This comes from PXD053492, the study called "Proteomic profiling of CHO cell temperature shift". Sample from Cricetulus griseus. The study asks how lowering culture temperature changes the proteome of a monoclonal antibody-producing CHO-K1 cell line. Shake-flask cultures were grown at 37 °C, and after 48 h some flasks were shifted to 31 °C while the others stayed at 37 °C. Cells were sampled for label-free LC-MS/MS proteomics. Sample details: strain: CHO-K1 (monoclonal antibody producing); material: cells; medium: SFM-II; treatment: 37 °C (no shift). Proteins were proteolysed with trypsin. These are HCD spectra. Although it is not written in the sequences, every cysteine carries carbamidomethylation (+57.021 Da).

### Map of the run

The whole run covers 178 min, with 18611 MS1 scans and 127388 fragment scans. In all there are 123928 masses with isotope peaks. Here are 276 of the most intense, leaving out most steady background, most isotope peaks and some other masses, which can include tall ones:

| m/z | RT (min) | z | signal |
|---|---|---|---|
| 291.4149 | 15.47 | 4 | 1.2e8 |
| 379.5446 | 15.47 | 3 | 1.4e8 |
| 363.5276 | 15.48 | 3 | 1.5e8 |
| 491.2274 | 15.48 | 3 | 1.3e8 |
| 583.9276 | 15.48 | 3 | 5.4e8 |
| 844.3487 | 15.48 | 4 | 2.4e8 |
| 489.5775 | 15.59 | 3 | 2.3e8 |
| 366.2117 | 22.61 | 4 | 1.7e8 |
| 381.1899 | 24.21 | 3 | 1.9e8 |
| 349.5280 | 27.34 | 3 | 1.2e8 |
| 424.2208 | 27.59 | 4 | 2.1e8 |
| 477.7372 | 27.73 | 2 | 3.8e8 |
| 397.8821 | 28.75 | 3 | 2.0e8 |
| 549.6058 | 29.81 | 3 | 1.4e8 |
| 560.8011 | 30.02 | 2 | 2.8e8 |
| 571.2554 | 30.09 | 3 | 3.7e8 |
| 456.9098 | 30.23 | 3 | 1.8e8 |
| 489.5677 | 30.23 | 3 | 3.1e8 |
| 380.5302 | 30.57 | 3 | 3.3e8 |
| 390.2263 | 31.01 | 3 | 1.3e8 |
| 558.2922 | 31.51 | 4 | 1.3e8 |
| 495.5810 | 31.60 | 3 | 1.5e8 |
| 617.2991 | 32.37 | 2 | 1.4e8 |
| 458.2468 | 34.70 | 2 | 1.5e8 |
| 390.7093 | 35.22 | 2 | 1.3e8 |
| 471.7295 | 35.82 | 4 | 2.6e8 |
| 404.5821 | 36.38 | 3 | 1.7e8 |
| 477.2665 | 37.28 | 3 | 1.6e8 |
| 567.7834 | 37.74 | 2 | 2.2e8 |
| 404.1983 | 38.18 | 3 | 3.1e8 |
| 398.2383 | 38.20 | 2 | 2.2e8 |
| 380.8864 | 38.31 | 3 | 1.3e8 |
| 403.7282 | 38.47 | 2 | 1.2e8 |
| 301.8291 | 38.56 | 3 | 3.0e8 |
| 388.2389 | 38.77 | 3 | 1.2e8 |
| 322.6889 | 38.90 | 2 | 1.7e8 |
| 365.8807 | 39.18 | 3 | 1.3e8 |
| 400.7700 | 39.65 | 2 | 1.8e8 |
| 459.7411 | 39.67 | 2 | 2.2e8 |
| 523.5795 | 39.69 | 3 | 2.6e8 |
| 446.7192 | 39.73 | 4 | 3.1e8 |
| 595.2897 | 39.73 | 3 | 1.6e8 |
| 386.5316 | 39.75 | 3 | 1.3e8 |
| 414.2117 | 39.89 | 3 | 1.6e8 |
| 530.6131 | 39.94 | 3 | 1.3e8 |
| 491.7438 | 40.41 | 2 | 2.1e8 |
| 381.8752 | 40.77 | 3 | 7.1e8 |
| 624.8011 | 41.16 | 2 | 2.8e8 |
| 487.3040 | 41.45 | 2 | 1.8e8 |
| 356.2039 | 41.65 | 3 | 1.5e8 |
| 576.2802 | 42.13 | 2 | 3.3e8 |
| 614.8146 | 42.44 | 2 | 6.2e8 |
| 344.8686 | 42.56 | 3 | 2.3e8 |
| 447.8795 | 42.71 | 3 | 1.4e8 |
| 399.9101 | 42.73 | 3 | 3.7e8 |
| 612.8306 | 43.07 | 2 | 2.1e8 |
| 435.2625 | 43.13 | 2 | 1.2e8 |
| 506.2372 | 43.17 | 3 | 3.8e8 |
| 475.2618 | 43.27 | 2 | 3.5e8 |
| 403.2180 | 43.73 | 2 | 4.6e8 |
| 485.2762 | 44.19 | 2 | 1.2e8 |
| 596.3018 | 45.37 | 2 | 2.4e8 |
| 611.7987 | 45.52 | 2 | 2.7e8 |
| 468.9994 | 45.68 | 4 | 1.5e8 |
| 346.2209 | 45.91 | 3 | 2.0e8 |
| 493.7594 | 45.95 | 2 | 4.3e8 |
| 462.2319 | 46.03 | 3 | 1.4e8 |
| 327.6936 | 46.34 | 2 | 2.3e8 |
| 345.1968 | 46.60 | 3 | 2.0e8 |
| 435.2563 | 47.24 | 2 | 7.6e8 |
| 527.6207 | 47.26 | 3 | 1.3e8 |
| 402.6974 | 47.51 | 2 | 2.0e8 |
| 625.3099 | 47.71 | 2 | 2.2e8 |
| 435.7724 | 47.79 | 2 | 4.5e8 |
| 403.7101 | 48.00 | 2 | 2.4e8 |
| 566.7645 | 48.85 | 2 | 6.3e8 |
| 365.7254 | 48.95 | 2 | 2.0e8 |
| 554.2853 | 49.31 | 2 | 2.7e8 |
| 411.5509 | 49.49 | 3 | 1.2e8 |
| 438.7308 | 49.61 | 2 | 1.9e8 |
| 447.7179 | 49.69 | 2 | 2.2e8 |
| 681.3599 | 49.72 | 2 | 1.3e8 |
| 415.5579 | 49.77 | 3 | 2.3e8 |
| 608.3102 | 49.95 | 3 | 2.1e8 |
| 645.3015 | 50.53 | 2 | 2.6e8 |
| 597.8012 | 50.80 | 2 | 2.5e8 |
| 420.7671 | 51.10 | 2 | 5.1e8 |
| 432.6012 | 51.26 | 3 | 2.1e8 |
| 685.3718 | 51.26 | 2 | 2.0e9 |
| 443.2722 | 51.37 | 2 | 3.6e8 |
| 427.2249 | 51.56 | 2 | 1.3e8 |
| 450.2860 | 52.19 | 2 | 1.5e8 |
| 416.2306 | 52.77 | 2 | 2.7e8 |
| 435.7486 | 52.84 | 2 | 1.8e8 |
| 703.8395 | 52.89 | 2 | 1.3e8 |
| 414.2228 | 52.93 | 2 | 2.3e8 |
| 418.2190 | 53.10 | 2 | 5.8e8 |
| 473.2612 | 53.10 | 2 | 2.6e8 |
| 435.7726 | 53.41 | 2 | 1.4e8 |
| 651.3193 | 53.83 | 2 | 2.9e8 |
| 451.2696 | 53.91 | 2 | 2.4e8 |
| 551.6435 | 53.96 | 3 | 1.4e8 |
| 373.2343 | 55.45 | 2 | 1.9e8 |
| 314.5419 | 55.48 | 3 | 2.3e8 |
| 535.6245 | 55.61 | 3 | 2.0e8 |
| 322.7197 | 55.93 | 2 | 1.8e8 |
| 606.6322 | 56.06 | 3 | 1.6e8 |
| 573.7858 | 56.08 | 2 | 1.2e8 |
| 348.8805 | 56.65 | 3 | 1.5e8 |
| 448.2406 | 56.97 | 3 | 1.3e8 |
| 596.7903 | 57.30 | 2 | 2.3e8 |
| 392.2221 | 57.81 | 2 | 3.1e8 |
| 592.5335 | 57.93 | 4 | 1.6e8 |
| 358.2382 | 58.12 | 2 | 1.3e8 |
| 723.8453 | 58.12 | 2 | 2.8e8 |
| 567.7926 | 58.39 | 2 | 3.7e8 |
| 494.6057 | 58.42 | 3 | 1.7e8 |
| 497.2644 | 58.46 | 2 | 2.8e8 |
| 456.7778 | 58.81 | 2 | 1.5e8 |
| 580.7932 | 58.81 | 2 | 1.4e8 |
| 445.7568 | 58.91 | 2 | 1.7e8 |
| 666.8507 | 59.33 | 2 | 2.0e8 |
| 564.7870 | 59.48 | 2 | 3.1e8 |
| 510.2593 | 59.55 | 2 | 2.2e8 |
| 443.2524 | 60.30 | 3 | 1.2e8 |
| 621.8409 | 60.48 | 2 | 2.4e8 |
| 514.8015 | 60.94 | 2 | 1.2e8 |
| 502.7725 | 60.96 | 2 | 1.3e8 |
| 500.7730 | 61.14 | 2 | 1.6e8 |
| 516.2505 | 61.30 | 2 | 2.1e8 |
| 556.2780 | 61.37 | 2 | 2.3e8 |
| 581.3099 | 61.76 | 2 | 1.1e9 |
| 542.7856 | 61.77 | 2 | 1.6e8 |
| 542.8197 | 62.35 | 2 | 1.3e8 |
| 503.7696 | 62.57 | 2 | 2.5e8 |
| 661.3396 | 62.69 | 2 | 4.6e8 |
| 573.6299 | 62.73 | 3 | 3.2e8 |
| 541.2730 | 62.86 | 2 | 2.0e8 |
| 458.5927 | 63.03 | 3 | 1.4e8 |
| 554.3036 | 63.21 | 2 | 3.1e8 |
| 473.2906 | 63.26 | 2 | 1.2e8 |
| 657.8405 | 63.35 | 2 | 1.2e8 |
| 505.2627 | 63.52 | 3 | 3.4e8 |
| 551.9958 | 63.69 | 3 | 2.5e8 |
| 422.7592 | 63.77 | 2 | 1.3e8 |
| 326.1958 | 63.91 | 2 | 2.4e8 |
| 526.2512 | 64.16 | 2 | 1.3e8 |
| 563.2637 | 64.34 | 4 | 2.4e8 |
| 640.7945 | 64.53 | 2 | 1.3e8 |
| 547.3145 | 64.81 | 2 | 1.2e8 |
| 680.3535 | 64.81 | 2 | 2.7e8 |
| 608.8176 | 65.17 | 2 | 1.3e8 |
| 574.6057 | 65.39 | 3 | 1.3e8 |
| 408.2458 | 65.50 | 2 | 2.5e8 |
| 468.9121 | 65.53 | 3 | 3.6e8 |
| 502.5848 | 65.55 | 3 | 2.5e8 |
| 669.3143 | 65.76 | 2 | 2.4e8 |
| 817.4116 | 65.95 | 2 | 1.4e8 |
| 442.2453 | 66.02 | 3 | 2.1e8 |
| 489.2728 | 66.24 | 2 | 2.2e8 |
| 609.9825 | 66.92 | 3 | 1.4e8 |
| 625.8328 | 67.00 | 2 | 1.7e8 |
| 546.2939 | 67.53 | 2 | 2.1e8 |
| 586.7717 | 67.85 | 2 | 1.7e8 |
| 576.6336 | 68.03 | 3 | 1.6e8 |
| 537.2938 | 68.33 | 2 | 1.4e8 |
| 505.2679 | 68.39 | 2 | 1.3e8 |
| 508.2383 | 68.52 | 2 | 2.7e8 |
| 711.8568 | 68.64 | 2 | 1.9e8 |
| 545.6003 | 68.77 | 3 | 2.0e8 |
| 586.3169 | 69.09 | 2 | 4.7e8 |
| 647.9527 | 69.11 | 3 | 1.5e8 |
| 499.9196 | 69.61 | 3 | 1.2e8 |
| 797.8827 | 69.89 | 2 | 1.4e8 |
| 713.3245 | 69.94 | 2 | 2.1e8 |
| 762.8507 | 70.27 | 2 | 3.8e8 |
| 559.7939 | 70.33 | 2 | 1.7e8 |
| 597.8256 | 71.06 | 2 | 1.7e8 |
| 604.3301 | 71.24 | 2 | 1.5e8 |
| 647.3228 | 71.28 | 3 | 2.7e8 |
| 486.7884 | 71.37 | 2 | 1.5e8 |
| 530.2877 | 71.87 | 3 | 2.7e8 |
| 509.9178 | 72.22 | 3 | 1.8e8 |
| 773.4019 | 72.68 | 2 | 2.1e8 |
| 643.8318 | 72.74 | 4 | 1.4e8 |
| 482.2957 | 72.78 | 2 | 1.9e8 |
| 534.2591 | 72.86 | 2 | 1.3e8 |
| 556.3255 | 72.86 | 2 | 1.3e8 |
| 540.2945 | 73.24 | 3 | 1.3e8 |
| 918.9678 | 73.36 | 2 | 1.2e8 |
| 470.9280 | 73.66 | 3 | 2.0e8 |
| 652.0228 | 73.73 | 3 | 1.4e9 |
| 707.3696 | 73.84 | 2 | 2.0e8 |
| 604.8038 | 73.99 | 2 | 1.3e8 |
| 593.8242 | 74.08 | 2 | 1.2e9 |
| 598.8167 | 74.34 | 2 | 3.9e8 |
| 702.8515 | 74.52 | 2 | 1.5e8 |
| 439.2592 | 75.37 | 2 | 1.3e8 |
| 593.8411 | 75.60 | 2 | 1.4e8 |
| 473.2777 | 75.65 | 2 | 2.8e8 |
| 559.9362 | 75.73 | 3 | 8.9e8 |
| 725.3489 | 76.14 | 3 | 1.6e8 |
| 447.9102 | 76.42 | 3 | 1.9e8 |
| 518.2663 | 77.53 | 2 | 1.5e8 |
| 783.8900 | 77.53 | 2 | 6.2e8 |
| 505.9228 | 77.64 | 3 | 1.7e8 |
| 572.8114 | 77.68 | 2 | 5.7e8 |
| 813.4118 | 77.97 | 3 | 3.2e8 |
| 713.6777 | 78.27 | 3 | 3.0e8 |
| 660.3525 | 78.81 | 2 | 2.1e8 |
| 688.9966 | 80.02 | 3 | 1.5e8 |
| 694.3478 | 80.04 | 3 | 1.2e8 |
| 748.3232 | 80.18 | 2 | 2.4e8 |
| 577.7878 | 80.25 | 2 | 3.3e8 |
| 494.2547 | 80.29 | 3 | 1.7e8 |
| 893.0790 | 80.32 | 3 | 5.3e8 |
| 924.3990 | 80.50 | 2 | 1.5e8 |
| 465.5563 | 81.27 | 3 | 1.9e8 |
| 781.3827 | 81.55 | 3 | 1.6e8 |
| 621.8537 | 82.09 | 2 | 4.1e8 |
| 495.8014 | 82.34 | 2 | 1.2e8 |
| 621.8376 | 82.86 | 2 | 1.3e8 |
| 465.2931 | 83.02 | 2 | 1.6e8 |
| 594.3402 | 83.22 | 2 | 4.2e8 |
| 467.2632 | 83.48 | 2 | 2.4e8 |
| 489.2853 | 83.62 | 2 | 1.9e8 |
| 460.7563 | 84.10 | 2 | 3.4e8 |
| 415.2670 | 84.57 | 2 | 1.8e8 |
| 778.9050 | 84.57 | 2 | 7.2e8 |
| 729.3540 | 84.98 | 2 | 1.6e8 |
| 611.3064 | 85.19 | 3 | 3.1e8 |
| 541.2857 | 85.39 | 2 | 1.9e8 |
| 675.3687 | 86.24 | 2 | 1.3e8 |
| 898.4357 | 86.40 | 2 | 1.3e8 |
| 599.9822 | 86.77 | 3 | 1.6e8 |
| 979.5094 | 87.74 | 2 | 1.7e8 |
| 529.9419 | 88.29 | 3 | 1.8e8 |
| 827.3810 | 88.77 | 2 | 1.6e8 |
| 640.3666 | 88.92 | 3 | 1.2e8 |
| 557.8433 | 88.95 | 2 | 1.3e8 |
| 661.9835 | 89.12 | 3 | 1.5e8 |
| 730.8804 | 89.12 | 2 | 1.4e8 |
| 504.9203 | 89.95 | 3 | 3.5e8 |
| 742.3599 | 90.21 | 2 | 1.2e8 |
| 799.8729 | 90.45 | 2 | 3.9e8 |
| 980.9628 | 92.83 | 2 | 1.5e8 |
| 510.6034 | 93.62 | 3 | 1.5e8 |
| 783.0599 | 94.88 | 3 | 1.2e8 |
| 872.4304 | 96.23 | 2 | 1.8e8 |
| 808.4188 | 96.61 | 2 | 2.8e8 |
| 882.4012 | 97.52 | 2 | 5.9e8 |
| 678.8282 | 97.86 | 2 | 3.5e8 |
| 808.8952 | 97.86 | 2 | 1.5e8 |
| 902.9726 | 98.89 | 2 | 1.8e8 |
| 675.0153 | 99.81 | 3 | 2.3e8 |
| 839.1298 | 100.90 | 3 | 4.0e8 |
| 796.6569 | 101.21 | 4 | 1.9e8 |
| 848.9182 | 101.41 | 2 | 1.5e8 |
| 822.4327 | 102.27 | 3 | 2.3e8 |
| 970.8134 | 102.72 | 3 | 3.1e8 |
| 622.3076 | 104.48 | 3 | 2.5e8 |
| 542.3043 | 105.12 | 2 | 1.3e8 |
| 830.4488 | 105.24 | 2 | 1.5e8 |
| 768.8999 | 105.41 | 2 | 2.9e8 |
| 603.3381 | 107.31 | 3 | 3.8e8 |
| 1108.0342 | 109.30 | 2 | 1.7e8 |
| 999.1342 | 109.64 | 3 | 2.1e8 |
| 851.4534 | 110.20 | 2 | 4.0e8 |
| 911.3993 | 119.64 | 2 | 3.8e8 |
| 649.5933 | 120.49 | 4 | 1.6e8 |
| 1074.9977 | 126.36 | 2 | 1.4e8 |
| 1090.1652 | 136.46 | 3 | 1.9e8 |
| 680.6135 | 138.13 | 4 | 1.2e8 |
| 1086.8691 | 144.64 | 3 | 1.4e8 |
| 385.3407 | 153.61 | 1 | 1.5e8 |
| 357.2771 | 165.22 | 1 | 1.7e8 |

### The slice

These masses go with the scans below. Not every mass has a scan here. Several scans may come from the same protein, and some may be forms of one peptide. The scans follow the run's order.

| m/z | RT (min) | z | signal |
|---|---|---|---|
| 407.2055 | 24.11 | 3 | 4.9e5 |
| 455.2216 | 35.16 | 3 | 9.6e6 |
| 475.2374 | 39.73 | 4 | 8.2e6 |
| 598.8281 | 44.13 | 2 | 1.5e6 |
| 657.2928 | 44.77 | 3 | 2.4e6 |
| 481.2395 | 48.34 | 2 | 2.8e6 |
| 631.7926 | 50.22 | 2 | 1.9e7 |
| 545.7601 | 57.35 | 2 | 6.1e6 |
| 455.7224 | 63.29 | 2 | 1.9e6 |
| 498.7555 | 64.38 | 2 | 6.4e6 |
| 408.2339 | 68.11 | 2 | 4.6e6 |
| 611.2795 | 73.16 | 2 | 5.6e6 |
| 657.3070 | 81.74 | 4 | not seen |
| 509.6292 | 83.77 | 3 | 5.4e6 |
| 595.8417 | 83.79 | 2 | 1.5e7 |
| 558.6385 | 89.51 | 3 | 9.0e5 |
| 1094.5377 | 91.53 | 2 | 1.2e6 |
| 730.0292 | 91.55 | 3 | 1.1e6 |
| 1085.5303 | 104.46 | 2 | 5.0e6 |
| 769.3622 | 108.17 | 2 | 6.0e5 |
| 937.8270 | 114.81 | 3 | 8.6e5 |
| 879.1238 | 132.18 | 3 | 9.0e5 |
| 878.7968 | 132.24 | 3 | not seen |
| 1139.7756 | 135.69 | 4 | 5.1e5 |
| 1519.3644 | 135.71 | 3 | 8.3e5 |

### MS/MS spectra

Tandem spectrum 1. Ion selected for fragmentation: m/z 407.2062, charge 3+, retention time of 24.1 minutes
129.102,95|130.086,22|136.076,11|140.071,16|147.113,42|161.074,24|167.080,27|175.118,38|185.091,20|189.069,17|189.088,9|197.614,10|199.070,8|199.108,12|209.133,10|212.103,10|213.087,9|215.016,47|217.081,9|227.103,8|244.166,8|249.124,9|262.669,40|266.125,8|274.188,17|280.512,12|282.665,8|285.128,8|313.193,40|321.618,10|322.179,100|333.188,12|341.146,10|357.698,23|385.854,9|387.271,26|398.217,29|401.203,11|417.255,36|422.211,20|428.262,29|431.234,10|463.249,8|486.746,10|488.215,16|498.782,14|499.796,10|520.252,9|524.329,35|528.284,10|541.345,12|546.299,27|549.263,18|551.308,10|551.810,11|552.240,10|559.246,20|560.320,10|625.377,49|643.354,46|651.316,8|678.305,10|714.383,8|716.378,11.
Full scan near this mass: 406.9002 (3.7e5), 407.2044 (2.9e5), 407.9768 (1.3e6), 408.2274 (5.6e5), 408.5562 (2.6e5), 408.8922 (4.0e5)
Ion assignments:
y1	175.118
y4	417.255
y4++	209.133
y5	546.299
y6	643.354
y6++	322.179
y7	714.383
y7++	357.698
y8++	431.234
y5-H2O	528.284
y9-H2O++	486.746
b2-H2O	212.103
b2-NH3	213.087
b3-H2O	341.146
b4-H2O	488.215
b5-H2O	559.246
precursor-H2O+++	401.203
Suggested sequence: QTEFAPEGGKR, 99%
Protein: ARL14 effector protein (Arl14ep, G3GZ99)

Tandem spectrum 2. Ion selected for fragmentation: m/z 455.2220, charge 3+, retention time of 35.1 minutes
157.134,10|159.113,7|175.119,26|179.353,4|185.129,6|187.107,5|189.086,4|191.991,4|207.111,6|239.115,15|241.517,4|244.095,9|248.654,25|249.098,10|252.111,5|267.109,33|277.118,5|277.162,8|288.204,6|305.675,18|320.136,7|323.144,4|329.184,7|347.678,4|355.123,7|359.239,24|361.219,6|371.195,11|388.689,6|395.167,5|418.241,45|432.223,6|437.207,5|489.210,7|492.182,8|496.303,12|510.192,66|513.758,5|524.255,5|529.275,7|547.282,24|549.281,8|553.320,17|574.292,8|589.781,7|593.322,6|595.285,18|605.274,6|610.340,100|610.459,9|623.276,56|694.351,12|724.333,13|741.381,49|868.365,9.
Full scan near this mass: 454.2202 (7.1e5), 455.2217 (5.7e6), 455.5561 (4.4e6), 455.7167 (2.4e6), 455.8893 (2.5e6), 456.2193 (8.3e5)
Ion assignments:
y1	175.119
y2	288.204
y3	359.239
y4	496.303
y4++	248.654
y5	553.320
y5++	277.162
y6	610.340
y6++	305.675
y7	741.381
y7++	371.195
y10++	513.758
y11++	549.281
b2	267.109
b4	395.167
b5	510.192
b6	623.276
b9	868.365
b12++	595.285
y6-NH3	593.322
b2-H2O	249.098
b3-H2O	320.136
b5-H2O	492.182
b6-H2O	605.274
a2	239.115
internal-AI-CO	157.134
internal-AI	185.129
internal-AGD	244.095
internal-GGH	252.111
internal-GGHA	323.144
Suggested sequence: HEAGDIMGGHAIR, 99%
Protein: Cathepsin B (Ctsb, G3H0L9)
Likely interfering peptide: ESFEGSVR/2 at m/z 455.72, with y3 361.219, y4 418.241, y5 547.282, y6 694.351

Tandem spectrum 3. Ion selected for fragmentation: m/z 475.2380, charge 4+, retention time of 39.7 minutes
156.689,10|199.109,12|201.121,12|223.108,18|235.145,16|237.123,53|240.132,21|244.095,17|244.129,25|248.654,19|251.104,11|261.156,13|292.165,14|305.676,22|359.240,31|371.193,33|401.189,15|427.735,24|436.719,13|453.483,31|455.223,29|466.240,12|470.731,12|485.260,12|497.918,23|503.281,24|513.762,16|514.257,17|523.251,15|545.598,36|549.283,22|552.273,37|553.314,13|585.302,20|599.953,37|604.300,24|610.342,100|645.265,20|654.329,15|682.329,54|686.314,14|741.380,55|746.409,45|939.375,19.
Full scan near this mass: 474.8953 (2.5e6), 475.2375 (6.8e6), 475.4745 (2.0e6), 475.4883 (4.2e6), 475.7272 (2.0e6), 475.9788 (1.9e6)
Compared with scan 2, this peptide measures about 534.28 Da heavier. Shared peaks include scan 2's y4++, y5, y6, y6++, y7, y7++, y10++ and y11++.
Ion assignments:
y3	359.240
y4++	248.654
y5	553.314
y6	610.342
y6++	305.676
y7	741.380
y7++	371.193
y8++	427.735
y10++	513.762
y11++	549.283
y13++	682.329
y13+++	455.223
y14+++	497.918
y15+++	552.273
y16+++	585.302
y17+++	604.300
y17++++	453.483
b3	244.129
b8++	436.719
b6-H2O	654.329
precursor-H2O++++	470.731
internal-AGD	244.095
internal-YK	292.165
internal-KHEA	466.240
Suggested sequence: SGVYKHEAGDIMGGHAIR, 99%
Protein: Cathepsin B (Ctsb, G3H0L9)

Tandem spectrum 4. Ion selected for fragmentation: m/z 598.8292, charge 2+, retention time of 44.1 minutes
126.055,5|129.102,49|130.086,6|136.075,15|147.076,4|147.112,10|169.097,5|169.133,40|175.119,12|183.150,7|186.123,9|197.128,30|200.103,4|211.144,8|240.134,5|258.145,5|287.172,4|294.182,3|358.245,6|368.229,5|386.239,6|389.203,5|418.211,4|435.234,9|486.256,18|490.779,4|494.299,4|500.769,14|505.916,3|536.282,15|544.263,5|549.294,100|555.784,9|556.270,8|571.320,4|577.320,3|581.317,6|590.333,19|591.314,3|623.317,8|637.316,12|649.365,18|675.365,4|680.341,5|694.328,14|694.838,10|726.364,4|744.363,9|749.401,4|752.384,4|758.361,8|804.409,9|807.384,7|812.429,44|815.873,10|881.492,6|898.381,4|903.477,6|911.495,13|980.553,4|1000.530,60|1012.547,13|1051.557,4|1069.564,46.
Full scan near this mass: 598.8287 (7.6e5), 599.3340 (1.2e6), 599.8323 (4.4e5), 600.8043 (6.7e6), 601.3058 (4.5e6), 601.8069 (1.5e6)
Ion assignments:
y1	147.112
y6	675.365
y7	804.409
y8	903.477
y9	1000.530
y9++	500.769
y10++	549.294
b2	197.128
b3	294.182
b7	752.384
y1-H2O	129.102
y1-NH3	130.086
y2-NH3	258.145
a2	169.133
Suggested sequence: VPPVEETVAQK, 99%
Protein: tRNA N(3)-cytidine methyltransferase (Mettl2a, A0A8C2QNY4)

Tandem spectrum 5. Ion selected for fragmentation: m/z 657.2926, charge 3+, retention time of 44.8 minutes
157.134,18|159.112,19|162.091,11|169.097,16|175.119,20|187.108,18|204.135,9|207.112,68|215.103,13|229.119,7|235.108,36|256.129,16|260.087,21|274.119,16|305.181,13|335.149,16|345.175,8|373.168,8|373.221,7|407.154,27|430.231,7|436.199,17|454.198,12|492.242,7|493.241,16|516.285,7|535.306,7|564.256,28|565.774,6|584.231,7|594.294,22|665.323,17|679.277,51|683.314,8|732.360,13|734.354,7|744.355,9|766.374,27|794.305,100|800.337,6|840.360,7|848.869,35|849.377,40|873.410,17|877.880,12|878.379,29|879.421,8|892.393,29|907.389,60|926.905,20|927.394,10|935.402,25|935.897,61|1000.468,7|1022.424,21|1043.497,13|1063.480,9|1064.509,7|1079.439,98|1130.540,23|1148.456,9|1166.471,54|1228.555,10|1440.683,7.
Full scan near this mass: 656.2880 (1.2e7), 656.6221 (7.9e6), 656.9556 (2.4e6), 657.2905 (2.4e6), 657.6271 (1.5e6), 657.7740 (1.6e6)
Ion assignments:
y2	204.135
y3	305.181
y5	493.241
y6	594.294
y7	665.323
y8	766.374
y10	1000.468
y15++	800.337
y16++	848.869
y17++	892.393
y18++	935.897
b2	187.108
y16-NH3++	840.360
y18-H2O++	926.905
y18-NH3++	927.394
b2-H2O	169.097
b3-H2O	256.129
a2	159.112
y16++ 13C	849.377
Suggested sequence: VSSPCSHTNSFTATGMTGK, 99%
Protein: Poly(A)-specific ribonuclease PARN (I79_002163, G3GWN4)
Likely interfering peptide: FSGDLDDQTCR/2 at m/z 657.27, with y1 175.119, b2 235.108, y2 335.149, b4 407.154, y4 564.256, y5 679.277, y6 794.305, y7 907.389, y9 1079.439, y10 1166.471

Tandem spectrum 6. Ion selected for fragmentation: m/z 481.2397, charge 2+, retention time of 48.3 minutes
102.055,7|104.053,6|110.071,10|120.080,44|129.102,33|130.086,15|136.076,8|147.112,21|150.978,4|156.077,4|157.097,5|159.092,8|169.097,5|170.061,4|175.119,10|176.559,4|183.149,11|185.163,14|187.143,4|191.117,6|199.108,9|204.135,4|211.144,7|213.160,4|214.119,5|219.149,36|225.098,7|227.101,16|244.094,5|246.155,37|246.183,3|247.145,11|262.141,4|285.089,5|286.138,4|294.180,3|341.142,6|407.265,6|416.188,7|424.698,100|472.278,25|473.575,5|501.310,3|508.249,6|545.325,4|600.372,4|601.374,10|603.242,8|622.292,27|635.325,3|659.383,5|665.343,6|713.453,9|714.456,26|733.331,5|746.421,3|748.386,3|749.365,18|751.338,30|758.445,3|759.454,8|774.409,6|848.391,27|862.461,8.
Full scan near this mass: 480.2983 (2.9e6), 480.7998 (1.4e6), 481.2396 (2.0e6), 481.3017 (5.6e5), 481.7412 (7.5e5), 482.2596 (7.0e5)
Ion assignments:
y1	175.119
y2	246.155
y4	508.249
y5	622.292
y6	751.338
y7	848.391
y7++	424.698
b2	211.144
y6-H2O	733.331
y7-NH3++	416.188
a2	183.149
internal-PE-CO	199.108
internal-PE	227.101
internal-EN	244.094
internal-PEN	341.142
internal-PENFD	603.242
imm. E	102.055
imm. F	120.080
Suggested sequence: LPENFDAR, 99%
Protein: Cathepsin B (Ctsb, G3H0L9)

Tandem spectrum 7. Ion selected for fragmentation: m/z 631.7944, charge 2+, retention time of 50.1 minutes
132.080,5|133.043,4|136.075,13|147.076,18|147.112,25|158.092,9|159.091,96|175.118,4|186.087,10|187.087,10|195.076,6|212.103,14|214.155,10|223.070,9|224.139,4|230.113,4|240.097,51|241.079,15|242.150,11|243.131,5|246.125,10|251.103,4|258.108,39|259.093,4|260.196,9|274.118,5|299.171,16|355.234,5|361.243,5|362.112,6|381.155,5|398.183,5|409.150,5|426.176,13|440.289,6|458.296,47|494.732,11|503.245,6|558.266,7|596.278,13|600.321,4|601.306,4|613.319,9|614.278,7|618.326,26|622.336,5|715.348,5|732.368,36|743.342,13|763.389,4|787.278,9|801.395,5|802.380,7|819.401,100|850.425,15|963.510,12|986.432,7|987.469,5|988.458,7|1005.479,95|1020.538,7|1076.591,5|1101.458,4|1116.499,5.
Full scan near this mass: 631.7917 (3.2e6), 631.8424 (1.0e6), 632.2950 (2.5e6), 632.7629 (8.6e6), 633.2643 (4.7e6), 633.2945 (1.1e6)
Ion assignments:
y1	147.112
y2	260.196
y3	361.243
y4	458.296
y5	618.326
y6	732.368
y7	819.401
y8	1005.479
y8++	503.245
b2	258.108
y4-H2O	440.289
y5-H2O	600.321
y6-NH3	715.348
y7-H2O	801.395
y7-NH3	802.380
y8-H2O	987.469
y8-NH3	988.458
y8-NH3++	494.732
y9-H2O++	558.266
b2-H2O	240.097
b2-NH3	241.079
b3-H2O	426.176
b6-H2O	787.278
a2	230.113
internal-WS-CO	246.125
internal-WS	274.118
internal-SNC	362.112
imm. C(cam)	133.043
imm. W	159.091
Suggested sequence: EQWSNCPTIK, 99%
Protein: Cathepsin B (Ctsb, G3H0L9)

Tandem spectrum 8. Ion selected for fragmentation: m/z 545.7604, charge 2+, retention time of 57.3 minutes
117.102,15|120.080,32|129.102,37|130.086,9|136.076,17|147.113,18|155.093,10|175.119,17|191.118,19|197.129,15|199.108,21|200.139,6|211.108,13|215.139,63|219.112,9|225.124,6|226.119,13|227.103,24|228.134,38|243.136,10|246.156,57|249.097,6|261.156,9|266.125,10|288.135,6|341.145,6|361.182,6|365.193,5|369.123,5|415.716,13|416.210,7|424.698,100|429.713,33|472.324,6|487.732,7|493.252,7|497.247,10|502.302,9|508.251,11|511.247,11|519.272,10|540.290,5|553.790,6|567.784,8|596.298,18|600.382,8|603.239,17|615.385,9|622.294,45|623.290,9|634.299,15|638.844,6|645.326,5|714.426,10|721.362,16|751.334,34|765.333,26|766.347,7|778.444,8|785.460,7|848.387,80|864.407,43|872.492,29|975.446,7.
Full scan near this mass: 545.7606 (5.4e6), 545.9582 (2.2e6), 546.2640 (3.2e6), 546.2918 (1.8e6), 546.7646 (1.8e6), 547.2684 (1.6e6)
Compared with scan 6, the neutral mass is about 129.04 Da heavier. Recurring here: that scan's y1, y2, y4, y5, y6, y7 and y7++.
Ion assignments:
y1	175.119
y2	246.156
y3	361.182
y4	508.251
y5	622.294
y6	751.334
y7	848.387
y7++	424.698
b2	243.136
b2-H2O	225.124
a2	215.139
internal-PE-CO	199.108
internal-PE	227.103
internal-PEN	341.145
internal-PENFD	603.239
imm. F	120.080
Suggested sequence: ELPENFDAR, 99%
Protein: Cathepsin B (Ctsb, G3H0L9)

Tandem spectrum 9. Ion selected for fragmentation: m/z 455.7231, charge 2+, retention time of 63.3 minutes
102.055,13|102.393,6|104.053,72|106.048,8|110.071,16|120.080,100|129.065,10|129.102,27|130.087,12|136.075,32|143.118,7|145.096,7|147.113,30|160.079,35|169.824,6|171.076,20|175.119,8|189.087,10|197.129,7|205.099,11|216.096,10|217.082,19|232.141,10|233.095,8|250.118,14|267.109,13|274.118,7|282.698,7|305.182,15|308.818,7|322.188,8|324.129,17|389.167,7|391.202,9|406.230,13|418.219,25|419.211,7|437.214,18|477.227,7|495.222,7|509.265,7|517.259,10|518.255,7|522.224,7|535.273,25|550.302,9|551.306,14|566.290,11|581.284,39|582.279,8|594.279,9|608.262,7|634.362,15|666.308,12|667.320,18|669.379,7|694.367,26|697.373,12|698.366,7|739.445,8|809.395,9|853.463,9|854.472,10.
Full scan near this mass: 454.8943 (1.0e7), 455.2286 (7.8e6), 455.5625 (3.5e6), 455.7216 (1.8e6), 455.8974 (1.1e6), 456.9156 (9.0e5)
Ion assignments:
y1	175.119
y2	232.141
y3	418.219
y4	581.284
y5	694.367
y6	809.395
b2	217.082
a2	189.087
imm. Y	136.075
Suggested sequence: TDLYWGR, 99%
Protein: Cathepsin B (Ctsb, G3H0L9)
Likely interfering peptide: EHGLIFMETSAK/3 at m/z 454.89, with y1 147.113, b2 267.109, y3 305.182, b3 324.129, y4 406.230, b4 437.214, y5 535.273, b5 550.302, y6 666.308

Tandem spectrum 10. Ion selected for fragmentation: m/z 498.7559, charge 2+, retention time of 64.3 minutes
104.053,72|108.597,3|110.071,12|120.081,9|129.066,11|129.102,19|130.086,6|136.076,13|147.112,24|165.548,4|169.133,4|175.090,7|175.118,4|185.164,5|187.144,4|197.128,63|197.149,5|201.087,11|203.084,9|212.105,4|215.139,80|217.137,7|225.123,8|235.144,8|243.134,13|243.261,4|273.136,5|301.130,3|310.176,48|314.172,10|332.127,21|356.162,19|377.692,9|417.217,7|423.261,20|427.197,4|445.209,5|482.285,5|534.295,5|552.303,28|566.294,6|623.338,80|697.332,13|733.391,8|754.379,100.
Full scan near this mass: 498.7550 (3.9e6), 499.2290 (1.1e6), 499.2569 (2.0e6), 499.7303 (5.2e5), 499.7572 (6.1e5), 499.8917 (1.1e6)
Ion assignments:
y1	147.112
y2	310.176
y3	423.261
y4	552.303
y5	623.338
y6	754.379
y6++	377.692
b2	243.134
b4	445.209
y1-H2O	129.102
y1-NH3	130.086
y4-H2O	534.295
b2-H2O	225.123
b3-H2O	356.162
b4-H2O	427.197
a2	215.139
a4	417.217
internal-MA-CO	175.090
internal-AE	201.087
internal-MA	203.084
internal-AEI	314.172
internal-MAE	332.127
imm. M	104.053
imm. Y	136.076
Suggested sequence: EIMAEIYK, 99%
Protein: Cathepsin B (Ctsb, G3H0L9)

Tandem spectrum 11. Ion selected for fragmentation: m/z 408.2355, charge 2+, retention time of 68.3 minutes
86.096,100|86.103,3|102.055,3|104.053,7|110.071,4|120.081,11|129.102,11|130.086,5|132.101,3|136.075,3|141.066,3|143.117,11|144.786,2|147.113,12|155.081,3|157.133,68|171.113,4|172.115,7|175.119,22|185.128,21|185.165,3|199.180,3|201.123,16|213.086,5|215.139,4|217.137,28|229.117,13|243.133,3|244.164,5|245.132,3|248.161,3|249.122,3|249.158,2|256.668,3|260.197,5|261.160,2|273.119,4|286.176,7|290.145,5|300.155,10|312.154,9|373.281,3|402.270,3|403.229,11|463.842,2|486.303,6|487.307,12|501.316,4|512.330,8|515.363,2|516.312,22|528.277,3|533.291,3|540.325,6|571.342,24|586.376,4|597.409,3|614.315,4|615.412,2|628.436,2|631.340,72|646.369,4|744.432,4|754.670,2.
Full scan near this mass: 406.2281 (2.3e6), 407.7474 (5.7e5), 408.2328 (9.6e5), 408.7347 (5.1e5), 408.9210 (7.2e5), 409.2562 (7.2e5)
Ion assignments:
y1	175.119
y2	290.145
y3	403.229
y4	516.312
y5	631.340
b2	185.128
b3	300.155
y2-NH3	273.119
y5-NH3	614.315
a2	157.133
internal-LD-CO	201.123
internal-LD	229.117
imm. L/I	86.096
Suggested sequence: ALDLLDR, 98%
Protein: Mitogen-activated protein kinase (Mapk3, A0A8C2M7E0)

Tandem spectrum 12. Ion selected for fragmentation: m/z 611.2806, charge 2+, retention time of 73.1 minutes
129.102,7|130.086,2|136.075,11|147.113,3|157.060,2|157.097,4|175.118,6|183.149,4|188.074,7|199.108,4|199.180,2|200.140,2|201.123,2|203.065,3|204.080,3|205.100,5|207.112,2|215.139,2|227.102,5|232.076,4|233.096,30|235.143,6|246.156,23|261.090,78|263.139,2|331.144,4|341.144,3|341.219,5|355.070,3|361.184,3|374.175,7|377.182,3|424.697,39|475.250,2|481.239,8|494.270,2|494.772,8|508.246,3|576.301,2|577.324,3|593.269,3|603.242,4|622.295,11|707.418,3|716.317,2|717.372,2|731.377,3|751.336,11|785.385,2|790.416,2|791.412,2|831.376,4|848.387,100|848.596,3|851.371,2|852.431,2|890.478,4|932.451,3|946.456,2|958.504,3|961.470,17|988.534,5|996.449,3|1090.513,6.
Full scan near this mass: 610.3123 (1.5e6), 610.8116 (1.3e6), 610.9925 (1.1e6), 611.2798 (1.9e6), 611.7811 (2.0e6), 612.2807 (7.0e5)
Relative to scan 8, this peptide measures about 131.04 Da heavier. The peaks in common include scan 8's y1, y2, y3, y4, y5, y6, y7 and y7++. Moved by the same mass: that scan's b2 to 374.175 (b3 here).
Ion assignments:
y1	175.118
y2	246.156
y3	361.184
y4	508.246
y5	622.295
y6	751.336
y7	848.387
y7++	424.697
y8	961.470
y8++	481.239
y9	1090.513
b2	261.090
b3	374.175
a2	233.096
internal-PE-CO	199.108
internal-PE	227.102
internal-PEN	341.144
internal-PENFD	603.242
Suggested sequence: MELPENFDAR, 99%
Protein: Cathepsin B (Ctsb, G3H0L9)

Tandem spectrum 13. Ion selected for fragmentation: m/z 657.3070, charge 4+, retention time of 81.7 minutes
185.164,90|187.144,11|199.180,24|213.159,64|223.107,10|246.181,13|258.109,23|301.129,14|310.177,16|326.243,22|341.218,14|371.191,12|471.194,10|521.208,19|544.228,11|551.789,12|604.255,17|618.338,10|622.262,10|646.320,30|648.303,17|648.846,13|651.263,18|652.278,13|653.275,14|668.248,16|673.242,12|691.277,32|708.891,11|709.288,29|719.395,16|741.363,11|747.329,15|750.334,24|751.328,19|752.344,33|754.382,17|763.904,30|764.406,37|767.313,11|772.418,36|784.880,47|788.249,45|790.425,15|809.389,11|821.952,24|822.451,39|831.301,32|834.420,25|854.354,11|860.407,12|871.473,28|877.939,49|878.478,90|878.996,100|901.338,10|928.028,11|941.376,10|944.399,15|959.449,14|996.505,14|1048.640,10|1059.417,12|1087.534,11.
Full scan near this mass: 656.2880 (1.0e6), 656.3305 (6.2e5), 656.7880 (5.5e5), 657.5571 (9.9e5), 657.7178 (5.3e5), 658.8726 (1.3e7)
Ion assignments:
y2	310.177
y6	754.382
y8	996.505
y12++	741.363
y13++	784.880
y14++	834.420
y15++	877.939
y16++	959.449
b2	301.129
b4	521.208
b5	622.262
b6	709.288
b5-H2O	604.255
b6-H2O	691.277
b7-H2O	854.354
b8-H2O	941.376
b8-H2O++	471.194
Suggested sequence: HYGYTSYSVSNNEKEIMAEIYK, 99%
Protein: Cathepsin B (Ctsb, G3H0L9)

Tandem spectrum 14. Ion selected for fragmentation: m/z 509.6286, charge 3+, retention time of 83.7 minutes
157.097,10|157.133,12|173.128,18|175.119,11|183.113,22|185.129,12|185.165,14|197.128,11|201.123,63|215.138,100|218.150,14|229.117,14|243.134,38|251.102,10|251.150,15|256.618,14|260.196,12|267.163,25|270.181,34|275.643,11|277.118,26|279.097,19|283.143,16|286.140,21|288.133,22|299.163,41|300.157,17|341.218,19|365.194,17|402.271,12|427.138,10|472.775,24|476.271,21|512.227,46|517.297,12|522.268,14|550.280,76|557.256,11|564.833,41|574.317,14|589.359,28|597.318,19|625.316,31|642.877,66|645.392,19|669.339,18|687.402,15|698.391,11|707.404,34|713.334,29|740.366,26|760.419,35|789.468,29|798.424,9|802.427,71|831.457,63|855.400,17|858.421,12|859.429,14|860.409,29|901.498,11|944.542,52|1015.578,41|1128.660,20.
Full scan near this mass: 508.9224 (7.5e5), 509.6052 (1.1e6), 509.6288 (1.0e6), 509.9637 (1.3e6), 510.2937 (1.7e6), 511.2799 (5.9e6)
Ion assignments:
y2	218.150
y4	402.271
y5	517.297
y6	645.392
y7	760.419
y8	831.457
y9	944.542
y9++	472.775
y10	1015.578
y11	1128.660
y11++	564.833
y13++	642.877
y14++	707.404
b2	243.134
b3	300.157
y2-NH3	201.123
y14-H2O++	698.391
a2	215.138
internal-GV	157.097
internal-LA-CO	157.133
internal-LA	185.129
internal-DL	229.117
internal-GVL	270.181
internal-EGV	286.140
internal-GVLA	341.218
Suggested sequence: LEGVLALADKDLAAK, 75%

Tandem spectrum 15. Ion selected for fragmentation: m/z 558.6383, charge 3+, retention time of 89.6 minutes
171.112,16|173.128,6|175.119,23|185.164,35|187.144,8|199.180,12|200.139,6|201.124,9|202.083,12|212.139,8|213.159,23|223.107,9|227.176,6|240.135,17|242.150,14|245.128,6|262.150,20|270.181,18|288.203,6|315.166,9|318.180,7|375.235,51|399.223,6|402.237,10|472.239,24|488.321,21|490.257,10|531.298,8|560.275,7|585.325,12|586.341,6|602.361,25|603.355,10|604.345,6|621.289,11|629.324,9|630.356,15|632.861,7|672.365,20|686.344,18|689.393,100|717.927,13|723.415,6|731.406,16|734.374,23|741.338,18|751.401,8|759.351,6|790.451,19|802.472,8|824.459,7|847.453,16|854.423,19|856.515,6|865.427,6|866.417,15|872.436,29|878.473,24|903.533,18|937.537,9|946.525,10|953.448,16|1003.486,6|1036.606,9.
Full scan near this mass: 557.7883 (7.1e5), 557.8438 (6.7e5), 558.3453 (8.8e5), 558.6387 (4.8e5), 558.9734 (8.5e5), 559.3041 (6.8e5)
Ion assignments:
y1	175.119
y2	262.150
y3	375.235
y4	488.321
y5	602.361
y6	689.393
y7	802.472
b7	759.351
b8	872.436
y6-NH3	672.365
b7-H2O	741.338
b8-H2O	854.423
internal-ISN	315.166
internal-IKDD	472.239
Suggested sequence: ESAIKDDLISNIISR, 99%
Protein: Transmembrane protein 126A (H671_3g9106, A0A061IB23)

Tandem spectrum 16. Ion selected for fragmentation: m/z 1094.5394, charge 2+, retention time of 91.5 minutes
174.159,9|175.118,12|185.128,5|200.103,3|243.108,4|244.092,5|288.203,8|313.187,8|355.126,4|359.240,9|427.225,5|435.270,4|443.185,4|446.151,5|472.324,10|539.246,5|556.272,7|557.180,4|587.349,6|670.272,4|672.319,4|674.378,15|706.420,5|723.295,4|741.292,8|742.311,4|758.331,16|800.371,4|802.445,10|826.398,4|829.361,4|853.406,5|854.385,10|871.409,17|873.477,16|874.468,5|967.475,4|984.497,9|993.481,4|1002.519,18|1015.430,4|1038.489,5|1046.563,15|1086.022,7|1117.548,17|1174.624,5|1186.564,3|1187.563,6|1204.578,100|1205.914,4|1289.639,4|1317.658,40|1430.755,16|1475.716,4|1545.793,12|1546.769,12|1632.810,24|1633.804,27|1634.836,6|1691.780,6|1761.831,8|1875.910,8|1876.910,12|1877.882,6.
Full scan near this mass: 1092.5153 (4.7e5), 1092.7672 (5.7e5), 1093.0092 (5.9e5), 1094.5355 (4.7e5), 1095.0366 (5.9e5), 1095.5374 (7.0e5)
Ion assignments:
y1	175.118
y2	288.203
y3	359.240
y4	472.324
y5	587.349
y6	674.378
y7	802.445
y8	873.477
y9	1002.519
y10	1117.548
y11	1204.578
y12	1317.658
y13	1430.755
y14	1545.793
y15	1632.810
y16	1761.831
y17	1875.910
b2	185.128
b3	313.187
b4	427.225
b5	556.272
b7	758.331
b8	871.409
b9	984.497
b11	1186.564
y11-NH3	1187.563
y18-H2O++	993.481
b5-NH3	539.246
b7-NH3	741.292
b8-H2O	853.406
b8-NH3	854.385
b9-NH3	967.475
precursor-NH3++	1086.022
internal-AQ	200.103
internal-QN	243.108
internal-NE	244.092
internal-AQNE	443.185
internal-NESD	446.151
y15 13C	1633.804
y17 13C	1876.910
Suggested sequence: IAQNESDLISDEAQSDLALR, 99%
Protein: Unconventional myosin-VI (Myo6, A0A8C2N4A8)

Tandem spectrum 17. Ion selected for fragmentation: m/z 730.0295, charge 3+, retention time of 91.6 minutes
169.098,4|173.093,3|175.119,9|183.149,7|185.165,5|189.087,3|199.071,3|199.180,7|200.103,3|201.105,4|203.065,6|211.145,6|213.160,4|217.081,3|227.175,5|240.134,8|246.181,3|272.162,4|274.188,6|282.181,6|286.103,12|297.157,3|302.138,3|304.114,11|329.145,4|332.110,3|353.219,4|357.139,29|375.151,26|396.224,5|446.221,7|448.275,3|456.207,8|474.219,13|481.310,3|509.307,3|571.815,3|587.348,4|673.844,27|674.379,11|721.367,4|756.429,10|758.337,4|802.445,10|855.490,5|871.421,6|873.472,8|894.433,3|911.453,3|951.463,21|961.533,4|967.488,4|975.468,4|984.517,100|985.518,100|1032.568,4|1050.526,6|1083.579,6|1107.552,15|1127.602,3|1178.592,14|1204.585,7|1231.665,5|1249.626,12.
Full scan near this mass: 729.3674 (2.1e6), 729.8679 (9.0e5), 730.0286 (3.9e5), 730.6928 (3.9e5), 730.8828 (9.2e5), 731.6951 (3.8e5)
The same neutral mass as scan 16, at another charge and at about the same time. Recurring here: that scan's b8, b9, y1, y5, y6, y7, y8 and y11.
Ion assignments:
y1	175.119
y5	587.348
y6	674.379
y7	802.445
y8	873.472
y11	1204.585
b7	758.337
b8	871.421
b9	984.517
b9-NH3	967.488
internal-EAQ	329.145
internal-ESD	332.110
b9 13C	985.518
Suggested sequence: IAQNESDLISDEAQSDLALR, 90%
Protein: Unconventional myosin-VI (Myo6, A0A8C2N4A8)
Likely interfering peptide: SDTAVPMPLLEER/2 at m/z 729.37, with b2 203.065, b3 304.114, b4 375.151, b5 474.219, y6 756.429

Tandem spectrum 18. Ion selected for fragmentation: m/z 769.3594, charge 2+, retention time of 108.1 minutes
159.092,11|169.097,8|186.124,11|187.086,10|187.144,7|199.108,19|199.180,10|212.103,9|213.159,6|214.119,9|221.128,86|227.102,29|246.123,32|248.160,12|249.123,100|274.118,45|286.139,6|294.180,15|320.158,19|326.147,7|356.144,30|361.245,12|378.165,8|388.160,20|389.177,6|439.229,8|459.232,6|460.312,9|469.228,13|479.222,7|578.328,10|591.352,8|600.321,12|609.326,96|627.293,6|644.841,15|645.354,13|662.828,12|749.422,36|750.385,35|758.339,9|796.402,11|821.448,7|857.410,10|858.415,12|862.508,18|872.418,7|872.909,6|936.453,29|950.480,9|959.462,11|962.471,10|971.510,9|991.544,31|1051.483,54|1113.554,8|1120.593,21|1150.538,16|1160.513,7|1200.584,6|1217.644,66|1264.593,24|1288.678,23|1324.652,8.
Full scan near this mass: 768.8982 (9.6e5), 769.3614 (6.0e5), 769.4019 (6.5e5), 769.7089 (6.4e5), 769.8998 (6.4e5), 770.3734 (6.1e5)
Ion assignments:
y2	294.180
y5	578.328
y8	936.453
y9	1051.483
y11	1264.593
b2	274.118
b3	388.160
a2	246.123
imm. W	159.092
Suggested sequence: SWNVDWGDNGLFK, 99%
Protein: Cathepsin B (Ctsb, G3H0L9)

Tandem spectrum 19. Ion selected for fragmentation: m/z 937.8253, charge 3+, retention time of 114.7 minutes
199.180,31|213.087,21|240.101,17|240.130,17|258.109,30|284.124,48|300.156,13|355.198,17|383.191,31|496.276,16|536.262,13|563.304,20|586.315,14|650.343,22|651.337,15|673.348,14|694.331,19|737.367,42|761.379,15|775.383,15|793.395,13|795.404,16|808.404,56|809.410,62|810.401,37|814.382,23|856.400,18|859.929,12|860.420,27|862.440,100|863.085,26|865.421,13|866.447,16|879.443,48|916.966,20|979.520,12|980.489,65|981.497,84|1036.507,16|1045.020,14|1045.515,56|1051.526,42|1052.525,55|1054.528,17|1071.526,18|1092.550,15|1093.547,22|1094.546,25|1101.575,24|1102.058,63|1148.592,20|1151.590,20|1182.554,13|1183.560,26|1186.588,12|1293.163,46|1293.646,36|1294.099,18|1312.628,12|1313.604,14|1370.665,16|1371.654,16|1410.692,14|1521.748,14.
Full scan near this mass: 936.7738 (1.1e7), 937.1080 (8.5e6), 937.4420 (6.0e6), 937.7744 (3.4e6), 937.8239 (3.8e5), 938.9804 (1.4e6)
Ion assignments:
y5	586.315
y6	673.348
y15++	809.410
y16++	859.929
y19++	1045.515
y20++	1102.058
y21++	1151.590
y24++	1293.163
y24+++	862.440
y19-H2O++	1036.507
y20-NH3++	1093.547
a2	199.180
internal-PDA	284.124
internal-ADI	300.156
internal-PDAV	383.191
internal-PDAVL	496.276
Suggested sequence: LLPDAVLEQ(deam)LTTASEADIKESPENVK, 40% / LLPDAVLEQLTTASEADIKESPENVK via the M+1 peak, 5%
Protein: Nucleolar protein 7 (Nol7, A0A3L7GNY6), if the peptide is right

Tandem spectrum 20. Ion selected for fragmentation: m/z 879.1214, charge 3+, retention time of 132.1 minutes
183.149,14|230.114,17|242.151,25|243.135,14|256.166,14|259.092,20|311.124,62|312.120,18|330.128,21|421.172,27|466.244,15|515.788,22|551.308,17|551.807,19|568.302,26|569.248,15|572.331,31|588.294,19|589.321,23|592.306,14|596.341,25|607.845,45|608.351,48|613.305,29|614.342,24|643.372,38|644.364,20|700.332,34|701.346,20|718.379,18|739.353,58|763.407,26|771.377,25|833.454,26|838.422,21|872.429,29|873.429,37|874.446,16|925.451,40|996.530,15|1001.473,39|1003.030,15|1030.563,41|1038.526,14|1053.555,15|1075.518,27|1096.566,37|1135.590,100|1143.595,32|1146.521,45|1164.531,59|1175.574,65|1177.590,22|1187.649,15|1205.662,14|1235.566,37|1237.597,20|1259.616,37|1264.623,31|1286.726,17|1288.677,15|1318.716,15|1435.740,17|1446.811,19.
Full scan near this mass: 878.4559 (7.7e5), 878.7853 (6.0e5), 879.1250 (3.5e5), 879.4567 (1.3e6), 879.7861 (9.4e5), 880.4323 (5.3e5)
Ion assignments:
y3	466.244
y4	613.305
y5	700.332
y6	771.377
y7	872.429
y8	1001.473
y9	1164.531
y10	1235.566
b7	763.407
b10	1030.563
b10++	515.788
b11++	572.331
b12++	607.845
b13++	643.372
y9-H2O	1146.521
y12-H2O++	701.346
internal-IAA	256.166
b12++ 13C	608.351
y7 13C	873.429
Suggested sequence: AIELQHAPGLIAALAYETASFYQR via the M+2 peak, 90%
Protein: Melanoma inhibitory activity protein 3 (I79_000063, G3GRB9)

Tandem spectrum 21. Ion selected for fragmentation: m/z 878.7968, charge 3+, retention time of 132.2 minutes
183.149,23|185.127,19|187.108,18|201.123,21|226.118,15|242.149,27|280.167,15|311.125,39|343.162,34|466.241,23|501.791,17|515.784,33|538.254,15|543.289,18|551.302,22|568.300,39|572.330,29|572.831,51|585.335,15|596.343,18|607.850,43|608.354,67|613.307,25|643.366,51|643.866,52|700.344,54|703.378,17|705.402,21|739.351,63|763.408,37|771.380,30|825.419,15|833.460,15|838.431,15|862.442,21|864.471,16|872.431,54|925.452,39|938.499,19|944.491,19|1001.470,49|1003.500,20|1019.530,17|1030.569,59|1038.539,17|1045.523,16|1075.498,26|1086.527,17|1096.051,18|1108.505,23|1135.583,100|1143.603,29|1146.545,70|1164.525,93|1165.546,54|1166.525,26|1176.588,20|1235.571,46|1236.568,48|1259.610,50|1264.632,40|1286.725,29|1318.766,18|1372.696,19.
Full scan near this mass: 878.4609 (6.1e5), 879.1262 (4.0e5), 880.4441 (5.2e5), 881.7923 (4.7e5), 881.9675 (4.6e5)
Ion assignments:
y3	466.241
y4	613.307
y5	700.344
y6	771.380
y7	872.431
y8	1001.470
y9	1164.525
y10	1235.571
b2	185.127
b7	763.408
b10	1030.569
b10++	515.784
b11++	572.330
b12++	607.850
b13++	643.366
internal-APG	226.118
b11++ 13C	572.831
b12++ 13C	608.354
b13++ 13C	643.866
y10 13C	1236.568
Suggested sequence: AIELQHAPGLIAALAYETASFYQR via the M+1 peak, 99%
Protein: Melanoma inhibitory activity protein 3 (I79_000063, G3GRB9)

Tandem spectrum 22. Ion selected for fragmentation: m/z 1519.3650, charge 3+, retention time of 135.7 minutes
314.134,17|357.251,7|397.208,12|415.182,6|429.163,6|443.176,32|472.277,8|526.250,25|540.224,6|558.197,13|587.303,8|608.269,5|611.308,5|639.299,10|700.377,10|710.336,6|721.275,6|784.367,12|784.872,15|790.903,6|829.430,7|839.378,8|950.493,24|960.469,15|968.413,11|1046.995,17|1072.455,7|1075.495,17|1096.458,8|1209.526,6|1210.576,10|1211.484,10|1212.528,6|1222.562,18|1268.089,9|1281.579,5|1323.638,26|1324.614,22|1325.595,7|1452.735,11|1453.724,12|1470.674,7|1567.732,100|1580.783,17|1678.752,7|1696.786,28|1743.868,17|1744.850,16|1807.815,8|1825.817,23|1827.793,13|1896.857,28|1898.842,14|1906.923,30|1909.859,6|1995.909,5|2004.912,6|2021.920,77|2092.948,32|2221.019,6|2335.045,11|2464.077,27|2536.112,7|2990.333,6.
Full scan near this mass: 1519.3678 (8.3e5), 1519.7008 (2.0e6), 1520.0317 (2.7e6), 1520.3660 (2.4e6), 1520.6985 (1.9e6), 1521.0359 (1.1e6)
Ion assignments:
y3	357.251
y4	472.277
y5	587.303
y6	700.377
y7	829.430
y8	960.469
y9	1075.495
y10	1222.562
y11	1323.638
y12	1470.674
y13	1567.732
y13++	784.367
y14	1696.786
y15	1825.817
y16	1896.857
y17	1995.909
y18	2092.948
y18++	1046.995
y22++	1268.089
y23++	1325.595
b9	950.493
b13	1452.735
b14	1580.783
b14++	790.903
b15	1743.868
b16	1906.923
b17	2021.920
b20	2335.045
b21	2464.077
y14-H2O	1678.752
y15-H2O	1807.815
y32-H2O++	1898.842
b6-H2O	611.308
b17-NH3	2004.912
internal-DPT	314.134
internal-EPVA	397.208
internal-VEDA	415.182
internal-DPTD	429.163
internal-PTDE	443.176
internal-PVAEE	526.250
internal-PFTFD	608.269
internal-PTDEPV	639.299
y13++ 13C	784.872
Suggested sequence: ITVEDALAHPYLEQYYDPTDEPVAEEPFTFDMELDDLPK, 99%
Protein: Mitogen-activated protein kinase (Mapk3, A0A8C2M7E0)

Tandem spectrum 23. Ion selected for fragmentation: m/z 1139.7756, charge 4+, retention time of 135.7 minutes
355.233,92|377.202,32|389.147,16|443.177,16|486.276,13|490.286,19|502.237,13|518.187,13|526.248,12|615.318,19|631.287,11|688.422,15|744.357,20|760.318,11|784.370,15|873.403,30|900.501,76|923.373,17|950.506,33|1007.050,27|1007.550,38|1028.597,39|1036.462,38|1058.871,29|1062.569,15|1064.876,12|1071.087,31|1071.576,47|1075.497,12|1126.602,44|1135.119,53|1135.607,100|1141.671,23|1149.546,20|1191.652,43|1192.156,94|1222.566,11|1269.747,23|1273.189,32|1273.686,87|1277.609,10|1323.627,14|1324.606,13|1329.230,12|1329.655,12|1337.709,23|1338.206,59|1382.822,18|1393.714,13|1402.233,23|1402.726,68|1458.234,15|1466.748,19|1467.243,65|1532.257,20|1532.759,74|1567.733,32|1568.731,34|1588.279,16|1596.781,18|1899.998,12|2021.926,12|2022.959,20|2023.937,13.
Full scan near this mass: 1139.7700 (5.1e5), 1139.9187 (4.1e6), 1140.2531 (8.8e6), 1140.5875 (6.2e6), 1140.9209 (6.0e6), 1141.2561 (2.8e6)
The same neutral mass as scan 22, at another charge and at about the same time. The peaks in common include scan 22's y9, y10, y13 and y13++.
Ion assignments:
y9	1075.497
y10	1222.566
y13	1567.733
y13++	784.370
y13 13C	1568.731
Suggested sequence: ITVEDALAHPYLEQYYDPTDEPVAEEPFTFDMELDDLPK, 60%
Protein: Mitogen-activated protein kinase (Mapk3, A0A8C2M7E0), if the peptide is right
Likely interfering peptide: ILQMEEEYIQQLCEDIIQLKPDVVITEK/3 at m/z 1139.92, with b3 355.233, y3 377.202, b4 486.276, y4 490.286, b5 615.318, y6 688.422, b6 744.357, b7 873.403, y8 900.501, y9 1028.597, b8 1036.462, b9 1149.546, y11 1269.747, b10 1277.609, y12 1382.822, y16 1899.998

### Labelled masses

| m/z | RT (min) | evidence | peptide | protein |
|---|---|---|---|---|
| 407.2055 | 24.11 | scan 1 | QTEFAPEGGKR | Arl14ep |
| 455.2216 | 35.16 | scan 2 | HEAGDIMGGHAIR | Ctsb |
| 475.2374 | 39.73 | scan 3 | SGVYKHEAGDIMGGHAIR | Ctsb |
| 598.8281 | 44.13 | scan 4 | VPPVEETVAQK | Mettl2a |
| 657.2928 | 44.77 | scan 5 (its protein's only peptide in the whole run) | VSSPCSHTNSFTATGMTGK | Poly(A)-specific ribonuclease PARN (G3GWN4) (rests on one peptide) |
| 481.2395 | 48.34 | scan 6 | LPENFDAR | Ctsb |
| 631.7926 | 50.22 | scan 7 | EQWSNCPTIK | Ctsb |
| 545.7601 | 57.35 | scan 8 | ELPENFDAR | Ctsb |
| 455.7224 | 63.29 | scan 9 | TDLYWGR | Ctsb |
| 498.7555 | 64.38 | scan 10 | EIMAEIYK | Ctsb |
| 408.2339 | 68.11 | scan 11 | ALDLLDR | Mapk3 |
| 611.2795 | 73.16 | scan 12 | MELPENFDAR | Ctsb |
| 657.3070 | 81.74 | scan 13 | HYGYTSYSVSNNEKEIMAEIYK | Ctsb |
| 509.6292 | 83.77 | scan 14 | LEGVLALADKDLAAK (uncertain) | - |
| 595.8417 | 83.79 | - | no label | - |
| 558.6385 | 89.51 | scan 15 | ESAIKDDLISNIISR | Transmembrane protein 126A (A0A061IB23) |
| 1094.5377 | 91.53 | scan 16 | IAQNESDLISDEAQSDLALR | Myo6 |
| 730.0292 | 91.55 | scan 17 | IAQNESDLISDEAQSDLALR | Myo6 |
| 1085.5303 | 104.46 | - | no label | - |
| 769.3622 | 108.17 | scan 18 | SWNVDWGDNGLFK | Ctsb |
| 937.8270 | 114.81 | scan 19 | LLPDAVLEQ(deam)LTTASEADIKESPENVK (only a guess) | Nol7, if the peptide is right |
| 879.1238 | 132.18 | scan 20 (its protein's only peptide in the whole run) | AIELQHAPGLIAALAYETASFYQR via the M+2 peak | Melanoma inhibitory activity protein 3 (G3GRB9) (rests on one peptide) |
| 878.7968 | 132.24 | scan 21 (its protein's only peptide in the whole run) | AIELQHAPGLIAALAYETASFYQR via the M+1 peak | Melanoma inhibitory activity protein 3 (G3GRB9) (rests on one peptide) |
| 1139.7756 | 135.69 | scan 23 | ITVEDALAHPYLEQYYDPTDEPVAEEPFTFDMELDDLPK (uncertain) | Mapk3, if the peptide is right |
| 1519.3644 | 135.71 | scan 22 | ITVEDALAHPYLEQYYDPTDEPVAEEPFTFDMELDDLPK | Mapk3 |

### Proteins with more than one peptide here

- Scans 2, 3, 6, 7, 8, 9, 10, 12, 13 and 18: 10 peptides of Cathepsin B (Ctsb, G3H0L9). These scans cover residues 78-97, 224-245, 264-281, 299-311 and 332-338 of its 339 residues.
- Scans 11 and 22: 2 peptides of Mitogen-activated protein kinase (Mapk3, A0A8C2M7E0). These scans cover residues 304-310 and 320-358 of its 380 residues. Scan 23 may belong here too.